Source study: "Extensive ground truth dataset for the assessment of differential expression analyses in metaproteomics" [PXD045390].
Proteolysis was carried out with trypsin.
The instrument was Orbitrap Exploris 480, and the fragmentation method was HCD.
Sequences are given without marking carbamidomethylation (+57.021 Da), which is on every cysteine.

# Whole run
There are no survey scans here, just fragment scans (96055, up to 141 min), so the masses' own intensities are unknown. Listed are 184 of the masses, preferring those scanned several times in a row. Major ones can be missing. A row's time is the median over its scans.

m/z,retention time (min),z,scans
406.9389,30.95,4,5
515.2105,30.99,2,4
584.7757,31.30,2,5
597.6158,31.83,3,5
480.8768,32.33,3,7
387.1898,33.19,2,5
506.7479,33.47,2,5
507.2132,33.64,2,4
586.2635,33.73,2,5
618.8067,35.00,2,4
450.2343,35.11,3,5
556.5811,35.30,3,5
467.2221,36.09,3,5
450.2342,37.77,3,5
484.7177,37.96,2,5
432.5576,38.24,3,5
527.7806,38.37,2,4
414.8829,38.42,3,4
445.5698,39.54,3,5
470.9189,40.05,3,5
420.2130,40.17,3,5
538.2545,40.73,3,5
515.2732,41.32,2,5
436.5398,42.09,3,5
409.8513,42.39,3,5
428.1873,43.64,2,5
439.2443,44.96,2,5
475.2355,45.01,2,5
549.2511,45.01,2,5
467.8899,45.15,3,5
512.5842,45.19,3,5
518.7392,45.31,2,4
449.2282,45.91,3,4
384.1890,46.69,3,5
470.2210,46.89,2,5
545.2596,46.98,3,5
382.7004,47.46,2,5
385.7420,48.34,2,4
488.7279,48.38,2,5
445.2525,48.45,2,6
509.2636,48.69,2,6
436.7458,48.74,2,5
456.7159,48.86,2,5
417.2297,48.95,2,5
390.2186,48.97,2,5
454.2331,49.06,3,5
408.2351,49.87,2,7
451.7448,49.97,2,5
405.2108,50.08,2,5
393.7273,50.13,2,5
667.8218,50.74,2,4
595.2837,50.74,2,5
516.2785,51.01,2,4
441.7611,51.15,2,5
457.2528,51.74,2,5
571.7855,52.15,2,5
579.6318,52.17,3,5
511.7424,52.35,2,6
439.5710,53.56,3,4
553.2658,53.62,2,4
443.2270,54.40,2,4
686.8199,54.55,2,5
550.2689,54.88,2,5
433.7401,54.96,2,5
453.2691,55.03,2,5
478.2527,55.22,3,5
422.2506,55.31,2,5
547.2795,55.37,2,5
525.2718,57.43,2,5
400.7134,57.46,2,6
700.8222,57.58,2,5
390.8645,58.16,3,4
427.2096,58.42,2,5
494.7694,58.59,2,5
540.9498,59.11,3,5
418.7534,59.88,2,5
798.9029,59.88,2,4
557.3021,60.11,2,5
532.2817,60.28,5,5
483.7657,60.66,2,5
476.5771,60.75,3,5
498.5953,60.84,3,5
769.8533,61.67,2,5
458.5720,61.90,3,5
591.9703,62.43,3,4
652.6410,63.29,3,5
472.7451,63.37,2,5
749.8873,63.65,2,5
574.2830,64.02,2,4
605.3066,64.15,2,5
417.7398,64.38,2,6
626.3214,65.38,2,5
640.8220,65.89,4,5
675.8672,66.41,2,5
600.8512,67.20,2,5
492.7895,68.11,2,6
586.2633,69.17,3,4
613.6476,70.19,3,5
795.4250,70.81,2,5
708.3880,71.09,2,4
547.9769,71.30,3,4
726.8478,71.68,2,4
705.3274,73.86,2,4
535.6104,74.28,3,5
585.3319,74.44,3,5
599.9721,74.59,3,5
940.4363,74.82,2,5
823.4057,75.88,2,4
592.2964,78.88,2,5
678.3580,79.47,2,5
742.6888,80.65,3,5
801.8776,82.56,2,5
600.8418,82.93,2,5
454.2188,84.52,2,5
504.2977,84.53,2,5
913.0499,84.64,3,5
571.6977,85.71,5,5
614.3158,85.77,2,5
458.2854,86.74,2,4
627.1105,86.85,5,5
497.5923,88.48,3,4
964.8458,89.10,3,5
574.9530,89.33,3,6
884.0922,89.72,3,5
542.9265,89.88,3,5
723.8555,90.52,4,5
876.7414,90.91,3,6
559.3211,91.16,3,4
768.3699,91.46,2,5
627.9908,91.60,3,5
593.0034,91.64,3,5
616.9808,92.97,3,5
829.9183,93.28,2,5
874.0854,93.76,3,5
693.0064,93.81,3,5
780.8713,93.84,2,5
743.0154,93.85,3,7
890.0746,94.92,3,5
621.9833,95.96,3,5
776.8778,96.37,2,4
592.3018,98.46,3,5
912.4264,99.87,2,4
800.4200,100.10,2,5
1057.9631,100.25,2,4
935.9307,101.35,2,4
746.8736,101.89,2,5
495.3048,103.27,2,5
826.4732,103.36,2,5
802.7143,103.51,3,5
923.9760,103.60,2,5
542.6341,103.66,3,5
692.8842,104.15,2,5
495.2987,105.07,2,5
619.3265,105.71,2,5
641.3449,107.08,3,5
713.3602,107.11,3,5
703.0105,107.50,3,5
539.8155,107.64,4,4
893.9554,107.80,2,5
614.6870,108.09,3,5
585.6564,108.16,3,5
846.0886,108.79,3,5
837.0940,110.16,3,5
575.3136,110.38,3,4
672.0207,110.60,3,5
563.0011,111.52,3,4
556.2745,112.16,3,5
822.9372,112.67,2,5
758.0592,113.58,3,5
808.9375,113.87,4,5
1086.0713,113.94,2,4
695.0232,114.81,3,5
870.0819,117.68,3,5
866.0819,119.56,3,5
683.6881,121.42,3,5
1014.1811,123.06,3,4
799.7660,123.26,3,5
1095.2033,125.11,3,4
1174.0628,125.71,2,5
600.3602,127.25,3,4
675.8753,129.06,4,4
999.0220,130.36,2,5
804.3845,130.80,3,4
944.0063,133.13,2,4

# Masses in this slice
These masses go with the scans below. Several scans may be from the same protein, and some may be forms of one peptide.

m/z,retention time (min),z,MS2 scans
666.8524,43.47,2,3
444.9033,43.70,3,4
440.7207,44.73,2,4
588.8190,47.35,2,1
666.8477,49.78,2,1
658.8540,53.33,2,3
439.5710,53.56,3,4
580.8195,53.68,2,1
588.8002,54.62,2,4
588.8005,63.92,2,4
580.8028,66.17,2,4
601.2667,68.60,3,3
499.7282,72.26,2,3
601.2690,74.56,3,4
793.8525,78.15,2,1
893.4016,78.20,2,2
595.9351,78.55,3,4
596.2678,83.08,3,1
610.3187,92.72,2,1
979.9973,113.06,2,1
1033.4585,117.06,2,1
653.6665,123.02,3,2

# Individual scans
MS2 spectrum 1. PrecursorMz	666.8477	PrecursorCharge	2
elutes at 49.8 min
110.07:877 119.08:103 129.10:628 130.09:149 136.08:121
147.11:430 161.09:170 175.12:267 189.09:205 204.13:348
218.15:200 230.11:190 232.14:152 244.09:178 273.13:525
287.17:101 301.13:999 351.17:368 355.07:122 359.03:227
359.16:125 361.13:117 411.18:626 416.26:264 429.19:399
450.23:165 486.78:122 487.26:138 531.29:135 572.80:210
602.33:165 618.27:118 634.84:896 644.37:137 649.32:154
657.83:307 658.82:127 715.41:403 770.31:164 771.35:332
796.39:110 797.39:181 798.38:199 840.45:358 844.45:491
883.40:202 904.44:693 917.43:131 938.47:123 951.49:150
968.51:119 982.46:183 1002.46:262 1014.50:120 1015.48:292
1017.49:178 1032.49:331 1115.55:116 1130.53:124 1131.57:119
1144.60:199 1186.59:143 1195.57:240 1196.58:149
Putative peptide: RAAELM(+15.99)QADLAK [90%]
Source protein: Dipeptide binding component of ABC transporter (dppA, Q1ML81, Rhizobium johnstonii)
Peak annotations:
147.11 y1
218.15 y2
1002.46 b9
1115.55 b10
1186.59 b11
129.10 y1-H2O
130.09 y1-NH3
1017.49 y9-NH3
798.38 b7-H2O
938.47 b9-CH4SO
Probably mixed in: HYQPDEIVM(+15.99)GK, charge 2, m/z 666.82; its peaks: y2 204.13, b2 301.13, y3 351.17, b3 429.19, y4 450.23, b7 883.40, y8 904.44, b8 982.46, y9 1032.49, y10 1195.57

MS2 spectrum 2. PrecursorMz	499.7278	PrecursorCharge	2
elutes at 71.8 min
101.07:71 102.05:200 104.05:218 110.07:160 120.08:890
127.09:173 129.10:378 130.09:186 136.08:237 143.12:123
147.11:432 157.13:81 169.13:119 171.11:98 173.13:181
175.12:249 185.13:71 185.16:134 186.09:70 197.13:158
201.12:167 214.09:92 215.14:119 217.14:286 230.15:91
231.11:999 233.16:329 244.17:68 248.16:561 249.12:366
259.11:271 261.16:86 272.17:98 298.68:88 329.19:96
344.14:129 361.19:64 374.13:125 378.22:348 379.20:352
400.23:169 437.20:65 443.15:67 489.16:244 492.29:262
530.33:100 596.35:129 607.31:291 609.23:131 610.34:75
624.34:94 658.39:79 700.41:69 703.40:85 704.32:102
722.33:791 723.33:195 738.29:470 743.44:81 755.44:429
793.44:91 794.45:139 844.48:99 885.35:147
Putative peptide: EFDDLMTK [99%]
Source protein: Dipeptide binding component of ABC transporter (dppA, Q1ML81, Rhizobium johnstonii)
Peak annotations:
147.11 y1
248.16 y2
379.20 y3
492.29 y4
607.31 y5
722.33 y6
129.10 y1-H2O
130.09 y1-NH3
230.15 y2-H2O
361.19 y3-H2O
259.11 b2-H2O
374.13 b3-H2O
489.16 b4-H2O
102.05 a1
249.12 a2
344.14 internal DDL
104.05 Imm-M
120.08 Imm-F

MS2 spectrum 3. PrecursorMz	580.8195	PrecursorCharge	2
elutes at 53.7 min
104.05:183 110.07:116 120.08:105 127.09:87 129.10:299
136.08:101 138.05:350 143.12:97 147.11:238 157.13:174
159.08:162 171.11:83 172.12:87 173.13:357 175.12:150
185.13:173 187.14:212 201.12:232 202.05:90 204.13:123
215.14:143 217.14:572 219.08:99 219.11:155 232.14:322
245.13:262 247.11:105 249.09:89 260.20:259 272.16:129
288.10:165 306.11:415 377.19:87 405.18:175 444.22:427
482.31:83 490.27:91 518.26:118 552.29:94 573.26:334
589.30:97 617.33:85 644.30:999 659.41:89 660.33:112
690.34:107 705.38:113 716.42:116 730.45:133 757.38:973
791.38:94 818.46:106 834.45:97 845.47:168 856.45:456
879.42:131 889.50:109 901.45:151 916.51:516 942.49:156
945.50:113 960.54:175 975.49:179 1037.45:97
Putative peptide: MLADAGVKDLK [99%]
Source protein: Dipeptide binding component of ABC transporter (dppA, Q1ML81, Rhizobium johnstonii)
Peak annotations:
147.11 y1
260.20 y2
659.41 y6
730.45 y7
845.47 y8
916.51 y9
245.13 b2
901.45 b9
129.10 y1-H2O
217.14 a2
104.05 Imm-M
Probably mixed in: GTM(+15.99)VLAEPDGR, charge 2, m/z 581.28; its peaks: b2 159.08, y1 175.12, y2 232.14, b3 306.11, b4 405.18, y4 444.22, b5 518.26, y5 573.26, b6 589.30, y6 644.30, y7 757.38, y8 856.45

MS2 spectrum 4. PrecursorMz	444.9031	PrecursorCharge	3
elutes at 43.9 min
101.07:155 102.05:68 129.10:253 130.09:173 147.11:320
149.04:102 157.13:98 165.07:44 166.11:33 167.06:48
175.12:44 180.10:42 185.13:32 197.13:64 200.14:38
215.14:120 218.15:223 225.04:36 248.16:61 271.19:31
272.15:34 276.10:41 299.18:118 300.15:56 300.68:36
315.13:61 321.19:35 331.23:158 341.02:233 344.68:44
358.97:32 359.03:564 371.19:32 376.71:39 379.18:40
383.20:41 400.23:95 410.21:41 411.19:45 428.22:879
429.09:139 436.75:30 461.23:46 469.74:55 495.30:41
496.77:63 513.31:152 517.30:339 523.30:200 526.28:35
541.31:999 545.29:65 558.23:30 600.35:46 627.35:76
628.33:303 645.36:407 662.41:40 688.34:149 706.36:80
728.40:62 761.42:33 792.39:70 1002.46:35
Same neutral mass as scan 1, in a different charge state, but 6 min earlier. The peaks in common include scan 1's b9, y1 and y2.
Putative peptide: RAAELM(+15.99)QADLAK [99%]
Source protein: Dipeptide binding component of ABC transporter (dppA, Q1ML81, Rhizobium johnstonii)
Peak annotations:
147.11 y1
218.15 y2
331.23 y3
517.30 y5
645.36 y6
792.39 y7
299.18 b3
428.22 b4
541.31 b5
688.34 b6
344.68 b6²⁺
1002.46 b9
129.10 y1-H2O
130.09 y1-NH3
200.14 y2-H2O
627.35 y6-H2O
628.33 y6-NH3
728.40 y7-CH4SO
410.21 b4-H2O
523.30 b5-H2O
271.19 a3
400.23 a4
513.31 a5
157.13 internal LA-CO
185.13 internal LA
276.10 internal M(+15.99)Q
300.15 internal ADL
315.13 internal QAD
371.19 internal ADLA
101.07 Imm-Q
102.05 Imm-E

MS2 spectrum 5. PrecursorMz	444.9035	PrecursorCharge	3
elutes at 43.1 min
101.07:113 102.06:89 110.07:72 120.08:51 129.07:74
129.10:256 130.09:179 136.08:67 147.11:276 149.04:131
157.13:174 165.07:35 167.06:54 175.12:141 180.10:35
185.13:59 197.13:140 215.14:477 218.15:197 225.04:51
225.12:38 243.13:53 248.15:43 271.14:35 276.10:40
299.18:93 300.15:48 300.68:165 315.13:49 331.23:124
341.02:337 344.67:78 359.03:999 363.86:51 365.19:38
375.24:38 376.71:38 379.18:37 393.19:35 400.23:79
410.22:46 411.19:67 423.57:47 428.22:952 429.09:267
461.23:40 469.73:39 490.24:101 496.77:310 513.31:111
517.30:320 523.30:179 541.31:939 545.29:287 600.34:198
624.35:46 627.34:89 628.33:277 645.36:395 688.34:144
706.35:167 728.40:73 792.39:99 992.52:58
Same precursor as scan 4. Shared peaks include scan 4's b6, b6²⁺, y1, y2, y3, y5, y6 and y7.
Putative peptide: RAAELM(+15.99)QADLAK [99%]
Source protein: Dipeptide binding component of ABC transporter (dppA, Q1ML81, Rhizobium johnstonii)
Peak annotations:
147.11 y1
218.15 y2
331.23 y3
517.30 y5
645.36 y6
792.39 y7
299.18 b3
428.22 b4
541.31 b5
688.34 b6
344.67 b6²⁺
129.10 y1-H2O
130.09 y1-NH3
627.34 y6-H2O
628.33 y6-NH3
728.40 y7-CH4SO
410.22 b4-H2O
411.19 b4-NH3
523.30 b5-H2O
400.23 a4
513.31 a5
157.13 internal LA-CO
185.13 internal LA
215.14 internal EL-CO
225.12 internal EL-H2O
243.13 internal EL
300.15 internal ADL
315.13 internal QAD
101.07 Imm-Q
102.06 Imm-E

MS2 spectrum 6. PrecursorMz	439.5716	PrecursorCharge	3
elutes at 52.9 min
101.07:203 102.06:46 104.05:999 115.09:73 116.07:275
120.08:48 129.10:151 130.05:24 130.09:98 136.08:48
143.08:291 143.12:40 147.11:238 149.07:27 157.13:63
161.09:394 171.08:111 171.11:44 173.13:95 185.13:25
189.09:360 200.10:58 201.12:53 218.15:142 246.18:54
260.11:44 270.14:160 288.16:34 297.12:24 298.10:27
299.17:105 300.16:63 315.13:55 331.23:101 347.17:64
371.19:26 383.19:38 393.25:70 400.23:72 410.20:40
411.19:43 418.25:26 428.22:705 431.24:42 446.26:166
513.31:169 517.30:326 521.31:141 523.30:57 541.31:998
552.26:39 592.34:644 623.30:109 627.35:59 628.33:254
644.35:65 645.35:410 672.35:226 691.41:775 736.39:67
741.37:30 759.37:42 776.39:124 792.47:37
Compared with scan 4, the neutral mass is about 15.99 Da lighter. The peaks in common include that scan's b4, b5, y1, y2, y3, y5 and y6. Moved by the same mass: that scan's b6 to 672.35, y7 to 776.39.
Putative peptide: RAAELMQADLAK [99%]
Source protein: Dipeptide binding component of ABC transporter (dppA, Q1ML81, Rhizobium johnstonii)
Peak annotations:
147.11 y1
218.15 y2
331.23 y3
446.26 y4
517.30 y5
645.35 y6
776.39 y7
428.22 b4
541.31 b5
672.35 b6
129.10 y1-H2O
130.09 y1-NH3
201.12 y2-NH3
627.35 y6-H2O
628.33 y6-NH3
759.37 y7-NH3
523.30 b5-H2O
400.23 a4
513.31 a5
644.35 a6
115.09 internal AA-CO
143.08 internal AA
157.13 internal LA-CO
185.13 internal LA
200.10 internal QA
260.11 internal MQ
300.16 internal ADL
315.13 internal QAD
371.19 internal ADLA
101.07 Imm-Q
102.06 Imm-E
104.05 Imm-M
Probably mixed in: STVAQFVK, charge 2, m/z 440.25; its peaks: b2 189.09, y2 246.18, b3 288.16, y3 393.25, y4 521.31, y5 592.34, y6 691.41

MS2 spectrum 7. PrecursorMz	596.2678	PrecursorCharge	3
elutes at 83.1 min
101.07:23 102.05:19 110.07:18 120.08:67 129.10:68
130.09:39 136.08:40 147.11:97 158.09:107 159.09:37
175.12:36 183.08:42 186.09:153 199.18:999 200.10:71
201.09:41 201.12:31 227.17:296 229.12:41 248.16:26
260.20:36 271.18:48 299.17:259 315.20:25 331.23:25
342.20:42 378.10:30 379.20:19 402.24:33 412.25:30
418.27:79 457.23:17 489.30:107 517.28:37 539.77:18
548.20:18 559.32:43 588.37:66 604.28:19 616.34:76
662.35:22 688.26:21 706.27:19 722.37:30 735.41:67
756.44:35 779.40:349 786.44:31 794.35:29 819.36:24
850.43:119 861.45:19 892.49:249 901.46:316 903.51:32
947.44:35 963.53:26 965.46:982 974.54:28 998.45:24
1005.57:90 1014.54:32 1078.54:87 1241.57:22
Compared with scan 2, the neutral mass is about 788.34 Da heavier. Shared peaks include scan 2's y1, y2 and y3.
Putative peptide: AQWCN(+0.98)KEFDDLMTK [75%] or AQWCNKEFDDLMTK via the M+1 peak [5%]
Source protein: Dipeptide binding component of ABC transporter (dppA, Q1ML81, Rhizobium johnstonii), if the peptide is right
Peak annotations, assuming the first:
147.11 y1
248.16 y2
379.20 y3
998.45 y8
1241.57 y10
794.35 y12²⁺
200.10 b2
129.10 y1-H2O
130.09 y1-NH3
183.08 b2-NH3
101.07 Imm-Q
102.05 Imm-E
120.08 Imm-F
159.09 Imm-W

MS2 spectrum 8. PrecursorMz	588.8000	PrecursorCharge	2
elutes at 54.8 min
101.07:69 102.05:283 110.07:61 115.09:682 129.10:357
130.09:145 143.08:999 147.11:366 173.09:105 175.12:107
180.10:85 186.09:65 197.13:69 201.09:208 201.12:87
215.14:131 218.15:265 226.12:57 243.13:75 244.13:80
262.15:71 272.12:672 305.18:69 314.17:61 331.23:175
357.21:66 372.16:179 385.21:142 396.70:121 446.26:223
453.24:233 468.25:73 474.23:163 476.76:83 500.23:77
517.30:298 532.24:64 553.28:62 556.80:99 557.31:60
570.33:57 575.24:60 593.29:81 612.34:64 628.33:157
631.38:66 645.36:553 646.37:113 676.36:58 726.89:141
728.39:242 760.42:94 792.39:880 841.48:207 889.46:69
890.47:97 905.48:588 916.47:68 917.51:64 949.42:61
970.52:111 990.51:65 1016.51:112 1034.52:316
Relative to scan 4, the neutral mass is about 156.10 Da lighter. Recurring here: scan 4's y1, y2, y3, y5, y6 and y7. Shifted by that mass: that scan's b3 to 143.08 (b2 here), b4 to 272.12 (b3 here), b5 to 385.21 (b4 here), b6 to 532.24 (b5 here).
Putative peptide: AAELM(+15.99)QADLAK [99%]
Source protein: Dipeptide binding component of ABC transporter (dppA, Q1ML81, Rhizobium johnstonii)
Peak annotations:
147.11 y1
218.15 y2
331.23 y3
446.26 y4
517.30 y5
645.36 y6
792.39 y7
396.70 y7²⁺
905.48 y8
453.24 y8²⁺
1034.52 y9
553.28 y10²⁺
143.08 b2
272.12 b3
385.21 b4
532.24 b5
129.10 y1-H2O
130.09 y1-NH3
201.12 y2-NH3
628.33 y6-NH3
728.39 y7-CH4SO
841.48 y8-CH4SO
970.52 y9-CH4SO
1016.51 y9-H2O
468.25 b5-CH4SO
115.09 a2
244.13 a3
357.21 a4
556.80 p-CH4SO²⁺
173.09 internal AE-CO
201.09 internal AE
215.14 internal EL-CO
243.13 internal EL
314.17 internal AEL
101.07 Imm-Q
102.05 Imm-E

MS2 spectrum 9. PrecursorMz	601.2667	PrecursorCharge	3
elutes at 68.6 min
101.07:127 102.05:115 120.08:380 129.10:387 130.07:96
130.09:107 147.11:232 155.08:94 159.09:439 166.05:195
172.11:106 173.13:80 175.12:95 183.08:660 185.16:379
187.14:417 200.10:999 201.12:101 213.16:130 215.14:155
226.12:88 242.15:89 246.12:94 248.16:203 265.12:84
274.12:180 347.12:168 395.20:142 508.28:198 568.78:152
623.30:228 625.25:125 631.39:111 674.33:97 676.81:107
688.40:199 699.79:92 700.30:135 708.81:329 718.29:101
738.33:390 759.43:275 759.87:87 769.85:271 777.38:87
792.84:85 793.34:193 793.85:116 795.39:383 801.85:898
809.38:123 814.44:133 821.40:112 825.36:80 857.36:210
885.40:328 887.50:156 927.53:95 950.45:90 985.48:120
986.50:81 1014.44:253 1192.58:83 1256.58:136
Putative peptide: AQWCNKEFDDLM(+15.99)TK [99%]
Source protein: Dipeptide binding component of ABC transporter (dppA, Q1ML81, Rhizobium johnstonii)
Peak annotations:
147.11 y1
248.16 y2
395.20 y3
508.28 y4
623.30 y5
738.33 y6
885.40 y7
1014.44 y8
1256.58 y10
708.81 y11²⁺
801.85 y12²⁺
200.10 b2
129.10 y1-H2O
130.09 y1-NH3
674.33 y6-CH4SO
821.40 y7-CH4SO
950.45 y8-CH4SO
1192.58 y10-CH4SO
676.81 y11-CH4SO²⁺
700.30 y11-NH3²⁺
769.85 y12-CH4SO²⁺
792.84 y12-H2O²⁺
793.34 y12-NH3²⁺
857.36 y13-NH3²⁺
183.08 b2-NH3
172.11 a2
347.12 internal WC
101.07 Imm-Q
102.05 Imm-E
120.08 Imm-F
159.09 Imm-W

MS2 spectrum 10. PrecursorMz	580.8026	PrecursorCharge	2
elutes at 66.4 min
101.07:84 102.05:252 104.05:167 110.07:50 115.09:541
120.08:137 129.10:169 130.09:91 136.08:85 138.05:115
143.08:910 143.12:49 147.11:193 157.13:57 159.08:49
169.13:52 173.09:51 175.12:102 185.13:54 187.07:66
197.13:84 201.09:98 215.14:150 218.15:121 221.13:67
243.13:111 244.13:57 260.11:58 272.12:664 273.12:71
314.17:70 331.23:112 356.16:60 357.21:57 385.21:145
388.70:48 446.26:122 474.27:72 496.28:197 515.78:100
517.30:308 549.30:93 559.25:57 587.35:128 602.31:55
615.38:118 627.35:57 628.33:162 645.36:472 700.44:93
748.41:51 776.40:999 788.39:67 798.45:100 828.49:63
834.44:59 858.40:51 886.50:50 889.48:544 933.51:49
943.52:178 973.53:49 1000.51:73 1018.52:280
Against scan 8, this peptide measures about 15.99 Da lighter. The peaks in common include that scan's b3, b4, y1, y2, y3, y4, y5 and y6. Shifted by that mass, divided by the ion's charge: scan 8's y7 to 776.40, y7²⁺ to 388.70, y8 to 889.48, y9 to 1018.52.
Putative peptide: AAELMQADLAK [99%]
Source protein: Dipeptide binding component of ABC transporter (dppA, Q1ML81, Rhizobium johnstonii)
Peak annotations:
147.11 y1
218.15 y2
331.23 y3
446.26 y4
517.30 y5
645.36 y6
776.40 y7
388.70 y7²⁺
889.48 y8
1018.52 y9
143.08 b2
272.12 b3
385.21 b4
129.10 y1-H2O
130.09 y1-NH3
627.35 y6-H2O
628.33 y6-NH3
1000.51 y9-H2O
115.09 a2
244.13 a3
357.21 a4
157.13 internal LA-CO
159.08 internal AD-CO
173.09 internal AE-CO
185.13 internal LA
187.07 internal AD
201.09 internal AE
215.14 internal EL-CO
243.13 internal EL
260.11 internal MQ
314.17 internal AEL
101.07 Imm-Q
102.05 Imm-E
104.05 Imm-M

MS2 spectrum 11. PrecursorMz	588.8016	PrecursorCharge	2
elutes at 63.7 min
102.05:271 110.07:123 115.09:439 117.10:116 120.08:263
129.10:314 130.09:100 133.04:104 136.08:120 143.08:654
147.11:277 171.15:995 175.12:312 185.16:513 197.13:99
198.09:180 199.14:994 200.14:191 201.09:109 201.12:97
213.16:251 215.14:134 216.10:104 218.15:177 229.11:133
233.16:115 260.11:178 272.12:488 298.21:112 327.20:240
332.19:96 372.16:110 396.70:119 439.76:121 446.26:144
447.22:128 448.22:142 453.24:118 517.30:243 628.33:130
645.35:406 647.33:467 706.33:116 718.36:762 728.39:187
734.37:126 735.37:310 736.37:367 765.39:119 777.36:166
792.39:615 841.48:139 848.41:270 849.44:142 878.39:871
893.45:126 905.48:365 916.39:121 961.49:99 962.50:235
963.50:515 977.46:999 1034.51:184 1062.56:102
The same precursor as scan 8, but 9 min later. The peaks in common include that scan's y4, y5, y6, y7, y7²⁺, y8, y8²⁺ and y9.
Putative peptide: AAELM(+15.99)QADLAK [99%]
Source protein: Dipeptide binding component of ABC transporter (dppA, Q1ML81, Rhizobium johnstonii)
Peak annotations:
147.11 y1
218.15 y2
446.26 y4
517.30 y5
645.35 y6
792.39 y7
396.70 y7²⁺
905.48 y8
453.24 y8²⁺
1034.51 y9
143.08 b2
272.12 b3
129.10 y1-H2O
130.09 y1-NH3
200.14 y2-H2O
201.12 y2-NH3
628.33 y6-NH3
728.39 y7-CH4SO
841.48 y8-CH4SO
115.09 a2
102.05 Imm-E

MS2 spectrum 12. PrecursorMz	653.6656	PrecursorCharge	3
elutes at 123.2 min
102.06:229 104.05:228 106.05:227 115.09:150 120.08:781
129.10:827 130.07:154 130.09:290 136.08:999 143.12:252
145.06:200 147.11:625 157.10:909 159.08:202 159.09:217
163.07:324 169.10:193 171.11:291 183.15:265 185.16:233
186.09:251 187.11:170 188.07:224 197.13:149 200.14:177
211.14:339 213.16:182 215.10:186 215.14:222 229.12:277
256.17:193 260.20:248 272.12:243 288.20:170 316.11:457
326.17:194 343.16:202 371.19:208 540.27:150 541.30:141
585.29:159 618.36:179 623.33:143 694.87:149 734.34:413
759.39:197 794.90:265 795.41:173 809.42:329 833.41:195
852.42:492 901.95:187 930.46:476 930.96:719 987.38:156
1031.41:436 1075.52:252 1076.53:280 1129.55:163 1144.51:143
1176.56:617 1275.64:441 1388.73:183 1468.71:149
Putative peptide: VGVDAEIVTHEWAEYLK [99%]
Source protein: Dipeptide binding component of ABC transporter (dppA, Q1ML81, Rhizobium johnstonii)
Peak annotations:
147.11 y1
260.20 y2
623.33 y5
809.42 y6
1075.52 y8
1176.56 y9
1275.64 y10
1388.73 y11
694.87 y11²⁺
759.39 y12²⁺
794.90 y13²⁺
852.42 y14²⁺
901.95 y15²⁺
930.46 y16²⁺
157.10 b2
256.17 b3
371.19 b4
130.09 y1-NH3
129.10 a2
185.16 internal IV-CO
187.11 internal VD-CO
213.16 internal IV
215.10 internal VD
272.12 internal GVD
316.11 internal DAE
343.16 internal GVDA
102.06 Imm-E
136.08 Imm-Y
159.09 Imm-W
930.96 y16²⁺+i

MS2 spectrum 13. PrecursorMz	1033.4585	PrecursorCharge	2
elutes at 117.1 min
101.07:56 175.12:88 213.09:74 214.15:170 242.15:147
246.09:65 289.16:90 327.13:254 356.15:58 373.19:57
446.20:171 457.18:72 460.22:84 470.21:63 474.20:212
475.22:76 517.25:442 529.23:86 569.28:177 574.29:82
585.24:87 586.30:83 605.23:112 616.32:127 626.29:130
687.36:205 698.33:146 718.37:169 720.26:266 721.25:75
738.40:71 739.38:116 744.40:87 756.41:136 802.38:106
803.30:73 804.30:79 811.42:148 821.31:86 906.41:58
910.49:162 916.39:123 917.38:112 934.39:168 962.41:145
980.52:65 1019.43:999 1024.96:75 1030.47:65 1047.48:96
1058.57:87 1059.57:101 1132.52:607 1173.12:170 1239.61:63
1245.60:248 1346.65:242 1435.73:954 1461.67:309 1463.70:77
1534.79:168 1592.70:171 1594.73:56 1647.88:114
Putative peptide: PDNFMDTLLGCDAVGGNNR [99%]
Source protein: Dipeptide binding component of ABC transporter (dppA, Q1ML81, Rhizobium johnstonii)
Peak annotations:
175.12 y1
289.16 y2
460.22 y4
517.25 y5
616.32 y6
687.36 y7
802.38 y8
962.41 y9
1019.43 y10
1132.52 y11
1245.60 y12
1346.65 y13
1461.67 y14
1592.70 y15
213.09 b2
327.13 b3
474.20 b4
605.23 b5
720.26 b6
821.31 b7
934.39 b8
1047.48 b9
803.30 b7-H2O
916.39 b8-H2O
917.38 b8-NH3
1030.47 b9-NH3
446.20 a4

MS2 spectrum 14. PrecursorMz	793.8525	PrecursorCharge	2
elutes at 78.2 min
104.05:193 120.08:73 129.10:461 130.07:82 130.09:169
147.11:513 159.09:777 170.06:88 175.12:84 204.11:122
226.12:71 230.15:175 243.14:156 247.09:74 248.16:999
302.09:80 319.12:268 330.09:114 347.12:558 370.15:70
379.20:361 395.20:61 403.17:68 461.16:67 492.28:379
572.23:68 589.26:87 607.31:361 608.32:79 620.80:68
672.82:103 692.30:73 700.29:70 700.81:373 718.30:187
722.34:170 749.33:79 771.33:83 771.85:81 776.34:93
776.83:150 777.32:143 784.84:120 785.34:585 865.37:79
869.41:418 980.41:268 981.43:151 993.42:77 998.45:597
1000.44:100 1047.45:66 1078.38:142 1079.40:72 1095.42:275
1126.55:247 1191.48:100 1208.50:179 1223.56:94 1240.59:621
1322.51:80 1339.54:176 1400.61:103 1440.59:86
Against scan 2, the neutral mass is about 588.25 Da heavier. Shared peaks include that scan's y1, y2, y3, y4, y5 and y6.
Putative peptide: WCNKEFDDLMTK [99%]
Source protein: Dipeptide binding component of ABC transporter (dppA, Q1ML81, Rhizobium johnstonii)
Peak annotations:
147.11 y1
248.16 y2
379.20 y3
492.28 y4
607.31 y5
722.34 y6
869.41 y7
998.45 y8
1126.55 y9
1240.59 y10
620.80 y10²⁺
1400.61 y11
700.81 y11²⁺
347.12 b2
461.16 b3
589.26 b4
718.30 b5
865.37 b6
1095.42 b8
1208.50 b9
1339.54 b10
1440.59 b11
129.10 y1-H2O
130.09 y1-NH3
230.15 y2-H2O
981.43 y8-NH3
1223.56 y10-NH3
692.30 y11-NH3²⁺
572.23 b4-NH3
700.29 b5-H2O
1078.38 b8-NH3
1191.48 b9-NH3
1322.51 b10-NH3
319.12 a2
784.84 p-H2O²⁺
785.34 p-NH3²⁺
243.14 internal NK
403.17 internal CNK
104.05 Imm-M
120.08 Imm-F
159.09 Imm-W

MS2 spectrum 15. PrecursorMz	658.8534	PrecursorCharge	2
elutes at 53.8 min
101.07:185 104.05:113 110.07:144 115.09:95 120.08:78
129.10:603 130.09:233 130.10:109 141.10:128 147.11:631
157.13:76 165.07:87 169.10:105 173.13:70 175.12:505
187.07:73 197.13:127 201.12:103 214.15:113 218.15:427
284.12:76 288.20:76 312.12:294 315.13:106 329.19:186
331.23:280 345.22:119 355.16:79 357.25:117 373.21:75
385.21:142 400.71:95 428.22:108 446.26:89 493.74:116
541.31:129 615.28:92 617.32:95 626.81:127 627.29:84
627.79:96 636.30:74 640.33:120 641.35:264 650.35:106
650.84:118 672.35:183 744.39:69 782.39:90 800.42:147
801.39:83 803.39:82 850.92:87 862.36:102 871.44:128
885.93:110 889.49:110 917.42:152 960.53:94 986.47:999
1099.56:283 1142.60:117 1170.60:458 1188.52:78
Same neutral mass as scan 6, at another charge. Shared peaks include scan 6's b4, b5, b6, y1, y2, y3 and y4.
Putative peptide: RAAELMQADLAK [99%]
Source protein: Dipeptide binding component of ABC transporter (dppA, Q1ML81, Rhizobium johnstonii)
Peak annotations:
147.11 y1
218.15 y2
331.23 y3
446.26 y4
889.49 y8
428.22 b4
541.31 b5
672.35 b6
800.42 b7
400.71 b7²⁺
871.44 b8
986.47 b9
493.74 b9²⁺
1099.56 b10
1170.60 b11
129.10 y1-H2O
130.09 y1-NH3
201.12 y2-NH3
1142.60 a11
187.07 internal AD
315.13 internal QAD
385.21 internal AAEL
101.07 Imm-Q
104.05 Imm-M

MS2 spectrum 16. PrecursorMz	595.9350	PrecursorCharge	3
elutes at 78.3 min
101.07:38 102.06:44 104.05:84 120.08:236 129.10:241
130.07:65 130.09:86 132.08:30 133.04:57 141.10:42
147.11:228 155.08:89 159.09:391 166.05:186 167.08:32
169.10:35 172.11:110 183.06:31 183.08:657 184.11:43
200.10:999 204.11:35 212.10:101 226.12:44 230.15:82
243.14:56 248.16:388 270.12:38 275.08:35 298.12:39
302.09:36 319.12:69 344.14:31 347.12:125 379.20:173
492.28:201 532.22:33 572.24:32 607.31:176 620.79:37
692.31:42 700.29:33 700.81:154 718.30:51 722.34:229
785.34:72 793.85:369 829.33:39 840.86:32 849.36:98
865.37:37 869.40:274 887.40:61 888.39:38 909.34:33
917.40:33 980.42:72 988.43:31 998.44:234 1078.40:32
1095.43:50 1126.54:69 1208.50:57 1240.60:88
Relative to scan 9, this peptide measures about 16.00 Da lighter. Shared peaks include scan 9's b2, y1 and y2. Shifted by that mass: that scan's y3 to 379.20, y4 to 492.28, y5 to 607.31, y6 to 722.34, y7 to 869.40.
Putative peptide: AQWCNKEFDDLMTK [99%]
Source protein: Dipeptide binding component of ABC transporter (dppA, Q1ML81, Rhizobium johnstonii)
Peak annotations:
147.11 y1
248.16 y2
379.20 y3
492.28 y4
607.31 y5
722.34 y6
869.40 y7
998.44 y8
1126.54 y9
1240.60 y10
620.79 y10²⁺
700.81 y11²⁺
793.85 y12²⁺
200.10 b2
917.40 b7
129.10 y1-H2O
130.09 y1-NH3
230.15 y2-H2O
785.34 y12-NH3²⁺
849.36 y13-NH3²⁺
183.08 b2-NH3
172.11 a2
243.14 internal NK
275.08 internal CN
319.12 internal WC-CO
344.14 internal DDL
347.12 internal WC
101.07 Imm-Q
102.06 Imm-E
104.05 Imm-M
120.08 Imm-F
133.04 Imm-C(cam)
159.09 Imm-W

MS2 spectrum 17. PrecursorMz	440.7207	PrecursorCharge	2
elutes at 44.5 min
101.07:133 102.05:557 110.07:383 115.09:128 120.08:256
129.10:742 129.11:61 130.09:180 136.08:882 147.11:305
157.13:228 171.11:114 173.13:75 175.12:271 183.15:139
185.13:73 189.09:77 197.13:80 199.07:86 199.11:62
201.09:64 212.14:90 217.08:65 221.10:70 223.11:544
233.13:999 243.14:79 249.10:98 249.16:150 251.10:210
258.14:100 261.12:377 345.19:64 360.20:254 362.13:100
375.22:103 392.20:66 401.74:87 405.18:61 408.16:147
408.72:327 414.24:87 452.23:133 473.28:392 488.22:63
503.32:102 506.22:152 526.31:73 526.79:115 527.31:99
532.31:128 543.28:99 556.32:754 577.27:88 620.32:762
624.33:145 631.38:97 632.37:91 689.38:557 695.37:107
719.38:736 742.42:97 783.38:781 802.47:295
Putative peptide: PYM(+15.99)LNAR [98%]
Source protein: Dipeptide binding component of ABC transporter (dppA, Q1ML81, Rhizobium johnstonii)
Peak annotations:
175.12 y1
360.20 y3
473.28 y4
620.32 y5
783.38 y6
392.20 y6²⁺
261.12 b2
408.16 b3
556.32 y5-CH4SO
719.38 y6-CH4SO
233.13 a2
408.72 p-CH4SO²⁺
129.11 Imm-R
136.08 Imm-Y

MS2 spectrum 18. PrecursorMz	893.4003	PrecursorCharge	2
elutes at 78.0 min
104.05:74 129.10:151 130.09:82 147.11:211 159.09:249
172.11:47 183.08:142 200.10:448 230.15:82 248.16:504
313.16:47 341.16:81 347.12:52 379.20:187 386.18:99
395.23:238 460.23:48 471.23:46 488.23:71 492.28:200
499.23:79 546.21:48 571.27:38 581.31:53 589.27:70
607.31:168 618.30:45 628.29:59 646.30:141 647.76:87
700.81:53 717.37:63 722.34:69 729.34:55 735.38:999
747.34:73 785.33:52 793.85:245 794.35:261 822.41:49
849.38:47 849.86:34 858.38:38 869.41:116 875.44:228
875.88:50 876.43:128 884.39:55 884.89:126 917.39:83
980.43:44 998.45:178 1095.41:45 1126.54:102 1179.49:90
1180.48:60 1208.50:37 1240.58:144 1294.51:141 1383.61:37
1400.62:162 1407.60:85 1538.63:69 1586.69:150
The same neutral mass as scan 16, in a different charge state and at about the same time. Shared peaks include scan 16's y5, y6, y7, y8, y9, y10, y11²⁺ and y12²⁺.
Putative peptide: AQWCNKEFDDLMTK [99%]
Source protein: Dipeptide binding component of ABC transporter (dppA, Q1ML81, Rhizobium johnstonii)
Peak annotations:
147.11 y1
248.16 y2
379.20 y3
492.28 y4
607.31 y5
722.34 y6
869.41 y7
998.45 y8
1126.54 y9
1240.58 y10
1400.62 y11
700.81 y11²⁺
1586.69 y12
793.85 y12²⁺
200.10 b2
386.18 b3
546.21 b4
917.39 b7
1179.49 b9
1294.51 b10
647.76 b10²⁺
1407.60 b11
1538.63 b12
129.10 y1-H2O
130.09 y1-NH3
230.15 y2-H2O
980.43 y8-H2O
785.33 y12-NH3²⁺
183.08 b2-NH3
172.11 a2
884.39 p-H2O²⁺
884.89 p-NH3²⁺
347.12 internal WC
104.05 Imm-M
159.09 Imm-W
794.35 y12²⁺+i

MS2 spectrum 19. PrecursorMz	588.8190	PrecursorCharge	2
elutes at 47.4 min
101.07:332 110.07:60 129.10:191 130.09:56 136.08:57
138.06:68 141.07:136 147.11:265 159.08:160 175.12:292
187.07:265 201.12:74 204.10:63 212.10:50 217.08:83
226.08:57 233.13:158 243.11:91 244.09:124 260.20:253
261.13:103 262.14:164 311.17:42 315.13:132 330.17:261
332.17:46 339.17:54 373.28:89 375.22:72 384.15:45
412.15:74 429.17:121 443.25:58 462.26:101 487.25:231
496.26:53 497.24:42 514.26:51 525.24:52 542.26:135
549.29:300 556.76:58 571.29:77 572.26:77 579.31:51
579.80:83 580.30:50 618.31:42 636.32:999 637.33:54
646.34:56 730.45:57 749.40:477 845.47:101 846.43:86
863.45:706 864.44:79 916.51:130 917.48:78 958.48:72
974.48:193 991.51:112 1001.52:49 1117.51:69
Against scan 3, the neutral mass is about 16.00 Da heavier. The peaks in common include that scan's y1, y2, y7, y8 and y9. Shifted by that mass: scan 3's b2 to 261.13.
Putative peptide: M(+15.99)LADAGVKDLK [99%]
Source protein: Dipeptide binding component of ABC transporter (dppA, Q1ML81, Rhizobium johnstonii)
Peak annotations:
147.11 y1
260.20 y2
375.22 y3
730.45 y7
845.47 y8
916.51 y9
261.13 b2
332.17 b3
129.10 y1-H2O
130.09 y1-NH3
233.13 a2
Probably mixed in: ADQNLSSSLDK, charge 2, m/z 589.29; its peaks: b2 187.07, y2 262.14, b3 315.13, b4 429.17, y4 462.26, b5 542.26, y5 549.29, y6 636.32, y7 749.40, y8 863.45, y9 991.51

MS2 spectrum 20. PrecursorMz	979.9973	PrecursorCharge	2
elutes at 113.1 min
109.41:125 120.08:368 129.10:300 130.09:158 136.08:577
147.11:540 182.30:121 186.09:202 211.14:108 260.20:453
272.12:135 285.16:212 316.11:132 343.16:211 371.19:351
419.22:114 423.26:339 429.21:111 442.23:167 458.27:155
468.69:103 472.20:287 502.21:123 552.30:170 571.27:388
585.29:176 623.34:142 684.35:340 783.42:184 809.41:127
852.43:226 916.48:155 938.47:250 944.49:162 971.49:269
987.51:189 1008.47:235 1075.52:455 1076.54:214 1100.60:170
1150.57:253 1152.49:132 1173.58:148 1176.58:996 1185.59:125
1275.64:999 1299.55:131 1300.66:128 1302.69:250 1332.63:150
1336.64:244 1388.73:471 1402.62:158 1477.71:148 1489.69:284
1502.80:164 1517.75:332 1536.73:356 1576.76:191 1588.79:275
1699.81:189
Same neutral mass as scan 12, at another charge, but 10 min earlier. Shared peaks include that scan's y2, y5, y6, y8, y9, y10, y11 and y14²⁺.
Putative peptide: VGVDAEIVTHEWAEYLK [99%]
Source protein: Dipeptide binding component of ABC transporter (dppA, Q1ML81, Rhizobium johnstonii)
Peak annotations:
147.11 y1
260.20 y2
423.26 y3
552.30 y4
623.34 y5
809.41 y6
938.47 y7
1075.52 y8
1176.58 y9
1275.64 y10
1388.73 y11
1517.75 y12
1588.79 y13
852.43 y14²⁺
371.19 b4
442.23 b5
571.27 b6
684.35 b7
783.42 b8
1150.57 b11
1336.64 b12
1536.73 b14
1699.81 b15
130.09 y1-NH3
129.10 a2
971.49 p-NH3²⁺
272.12 internal GVD
316.11 internal DAE
343.16 internal GVDA
136.08 Imm-Y

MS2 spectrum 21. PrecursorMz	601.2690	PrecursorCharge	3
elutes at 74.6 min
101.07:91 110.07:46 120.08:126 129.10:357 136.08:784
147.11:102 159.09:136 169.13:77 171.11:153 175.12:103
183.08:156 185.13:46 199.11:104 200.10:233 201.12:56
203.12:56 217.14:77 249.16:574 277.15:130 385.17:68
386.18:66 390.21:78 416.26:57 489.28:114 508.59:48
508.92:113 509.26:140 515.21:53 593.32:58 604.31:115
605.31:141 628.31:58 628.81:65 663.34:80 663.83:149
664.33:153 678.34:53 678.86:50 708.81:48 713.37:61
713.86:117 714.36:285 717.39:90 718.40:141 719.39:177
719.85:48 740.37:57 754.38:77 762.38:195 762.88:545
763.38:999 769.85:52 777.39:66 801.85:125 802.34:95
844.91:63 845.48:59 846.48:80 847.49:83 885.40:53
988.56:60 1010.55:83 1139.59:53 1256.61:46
Putative peptide: AQWCNKEYDDLMTK [35%] or AQWCNKEFDDLM(+15.99)TK [25%]
Source protein: a variant or close relative of Dipeptide binding component of ABC transporter (dppA, Q1ML81, Rhizobium johnstonii), if the peptide is right
Peak annotations, assuming the first:
147.11 y1
885.40 y7
708.81 y11²⁺
801.85 y12²⁺
200.10 b2
386.18 b3
129.10 y1-H2O
183.08 b2-NH3
101.07 Imm-Q
136.08 Imm-Y
159.09 Imm-W
Probably mixed in: LYPTADEYKLDVASGR, charge 3, m/z 599.97; its peaks: y1 175.12, b2 277.15, y4 390.21, y5 489.28, y6 604.31, y7 717.39

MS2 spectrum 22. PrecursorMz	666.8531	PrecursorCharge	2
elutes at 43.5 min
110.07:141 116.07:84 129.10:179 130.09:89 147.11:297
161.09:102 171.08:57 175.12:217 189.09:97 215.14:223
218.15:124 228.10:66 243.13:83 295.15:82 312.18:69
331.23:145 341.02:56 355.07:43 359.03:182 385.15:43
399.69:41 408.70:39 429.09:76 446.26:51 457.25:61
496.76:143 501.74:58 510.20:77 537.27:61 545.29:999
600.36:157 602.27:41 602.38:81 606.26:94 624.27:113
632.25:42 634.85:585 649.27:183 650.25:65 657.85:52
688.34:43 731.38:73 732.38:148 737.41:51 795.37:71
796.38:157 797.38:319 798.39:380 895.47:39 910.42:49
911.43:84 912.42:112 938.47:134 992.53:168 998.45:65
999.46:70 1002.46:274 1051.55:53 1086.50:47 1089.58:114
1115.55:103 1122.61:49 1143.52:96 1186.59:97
The same neutral mass as scan 5, at another charge and at about the same time. The peaks in common include that scan's b6, y1, y2 and y3.
Putative peptide: RAAELM(+15.99)QADLAK [99%]
Source protein: Dipeptide binding component of ABC transporter (dppA, Q1ML81, Rhizobium johnstonii)
Peak annotations:
147.11 y1
218.15 y2
331.23 y3
446.26 y4
688.34 b6
408.70 b7²⁺
1002.46 b9
501.74 b9²⁺
1115.55 b10
1186.59 b11
129.10 y1-H2O
130.09 y1-NH3
798.39 b7-H2O
938.47 b9-CH4SO
1051.55 b10-CH4SO
634.85 p-CH4SO²⁺
657.85 p-H2O²⁺

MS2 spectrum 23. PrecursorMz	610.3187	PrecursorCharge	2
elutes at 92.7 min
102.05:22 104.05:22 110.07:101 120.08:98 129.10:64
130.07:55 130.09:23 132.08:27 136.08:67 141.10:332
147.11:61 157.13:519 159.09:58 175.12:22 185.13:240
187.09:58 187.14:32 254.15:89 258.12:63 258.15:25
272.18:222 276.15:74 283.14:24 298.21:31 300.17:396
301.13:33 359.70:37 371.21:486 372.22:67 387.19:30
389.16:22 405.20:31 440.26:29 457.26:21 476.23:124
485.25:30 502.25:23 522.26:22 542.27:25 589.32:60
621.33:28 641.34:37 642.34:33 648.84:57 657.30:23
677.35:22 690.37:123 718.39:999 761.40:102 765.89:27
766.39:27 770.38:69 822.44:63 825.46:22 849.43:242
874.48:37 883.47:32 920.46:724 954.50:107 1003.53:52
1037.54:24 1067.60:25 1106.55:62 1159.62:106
Putative peptide: IWAMPVSRPY [99%]
Source protein: Dipeptide binding component of ABC transporter (dppA, Q1ML81, Rhizobium johnstonii)
Peak annotations:
522.26 y4
621.33 y5
718.39 y6
359.70 y6²⁺
849.43 y7
920.46 y8
1106.55 y9
300.17 b2
371.21 b3
502.25 b4
272.18 a2
389.16 internal WAM
440.26 internal PVSR
104.05 Imm-M
136.08 Imm-Y
159.09 Imm-W

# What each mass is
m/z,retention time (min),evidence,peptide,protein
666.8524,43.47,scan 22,RAAELM(+15.99)QADLAK,dppA
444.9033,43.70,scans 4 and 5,RAAELM(+15.99)QADLAK,dppA
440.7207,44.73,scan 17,PYM(+15.99)LNAR,dppA
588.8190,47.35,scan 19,M(+15.99)LADAGVKDLK,dppA
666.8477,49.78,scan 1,RAAELM(+15.99)QADLAK,dppA
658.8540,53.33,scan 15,RAAELMQADLAK,dppA
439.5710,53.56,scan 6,RAAELMQADLAK,dppA
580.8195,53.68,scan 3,MLADAGVKDLK,dppA
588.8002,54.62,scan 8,AAELM(+15.99)QADLAK,dppA
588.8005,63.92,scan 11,AAELM(+15.99)QADLAK,dppA
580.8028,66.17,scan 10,AAELMQADLAK,dppA
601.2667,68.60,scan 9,AQWCNKEFDDLM(+15.99)TK,dppA
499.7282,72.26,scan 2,EFDDLMTK,dppA
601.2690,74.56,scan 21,AQWCNKEYDDLMTK (only a guess),"a variant or close relative of dppA, if the peptide is right"
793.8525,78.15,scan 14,WCNKEFDDLMTK,dppA
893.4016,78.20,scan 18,AQWCNKEFDDLMTK,dppA
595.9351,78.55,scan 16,AQWCNKEFDDLMTK,dppA
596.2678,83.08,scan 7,AQWCN(+0.98)KEFDDLMTK (uncertain),"dppA, if the peptide is right"
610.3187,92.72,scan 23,IWAMPVSRPY,dppA
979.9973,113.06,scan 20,VGVDAEIVTHEWAEYLK,dppA
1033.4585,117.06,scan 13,PDNFMDTLLGCDAVGGNNR,dppA
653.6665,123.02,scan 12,VGVDAEIVTHEWAEYLK,dppA

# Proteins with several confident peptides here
- Scans 1, 2, 3, 4, 5, 6, 8, 9, 10, 11, 12, 13, 14, 15, 16, 17, 18, 19, 20, 22 and 23: 10 peptides of Dipeptide binding component of ABC transporter (dppA, Q1ML81, Rhizobium johnstonii). These scans cover residues 358-368, 371-414 and 436-468 of its 531 residues. Scans 7 and 21 may belong here too.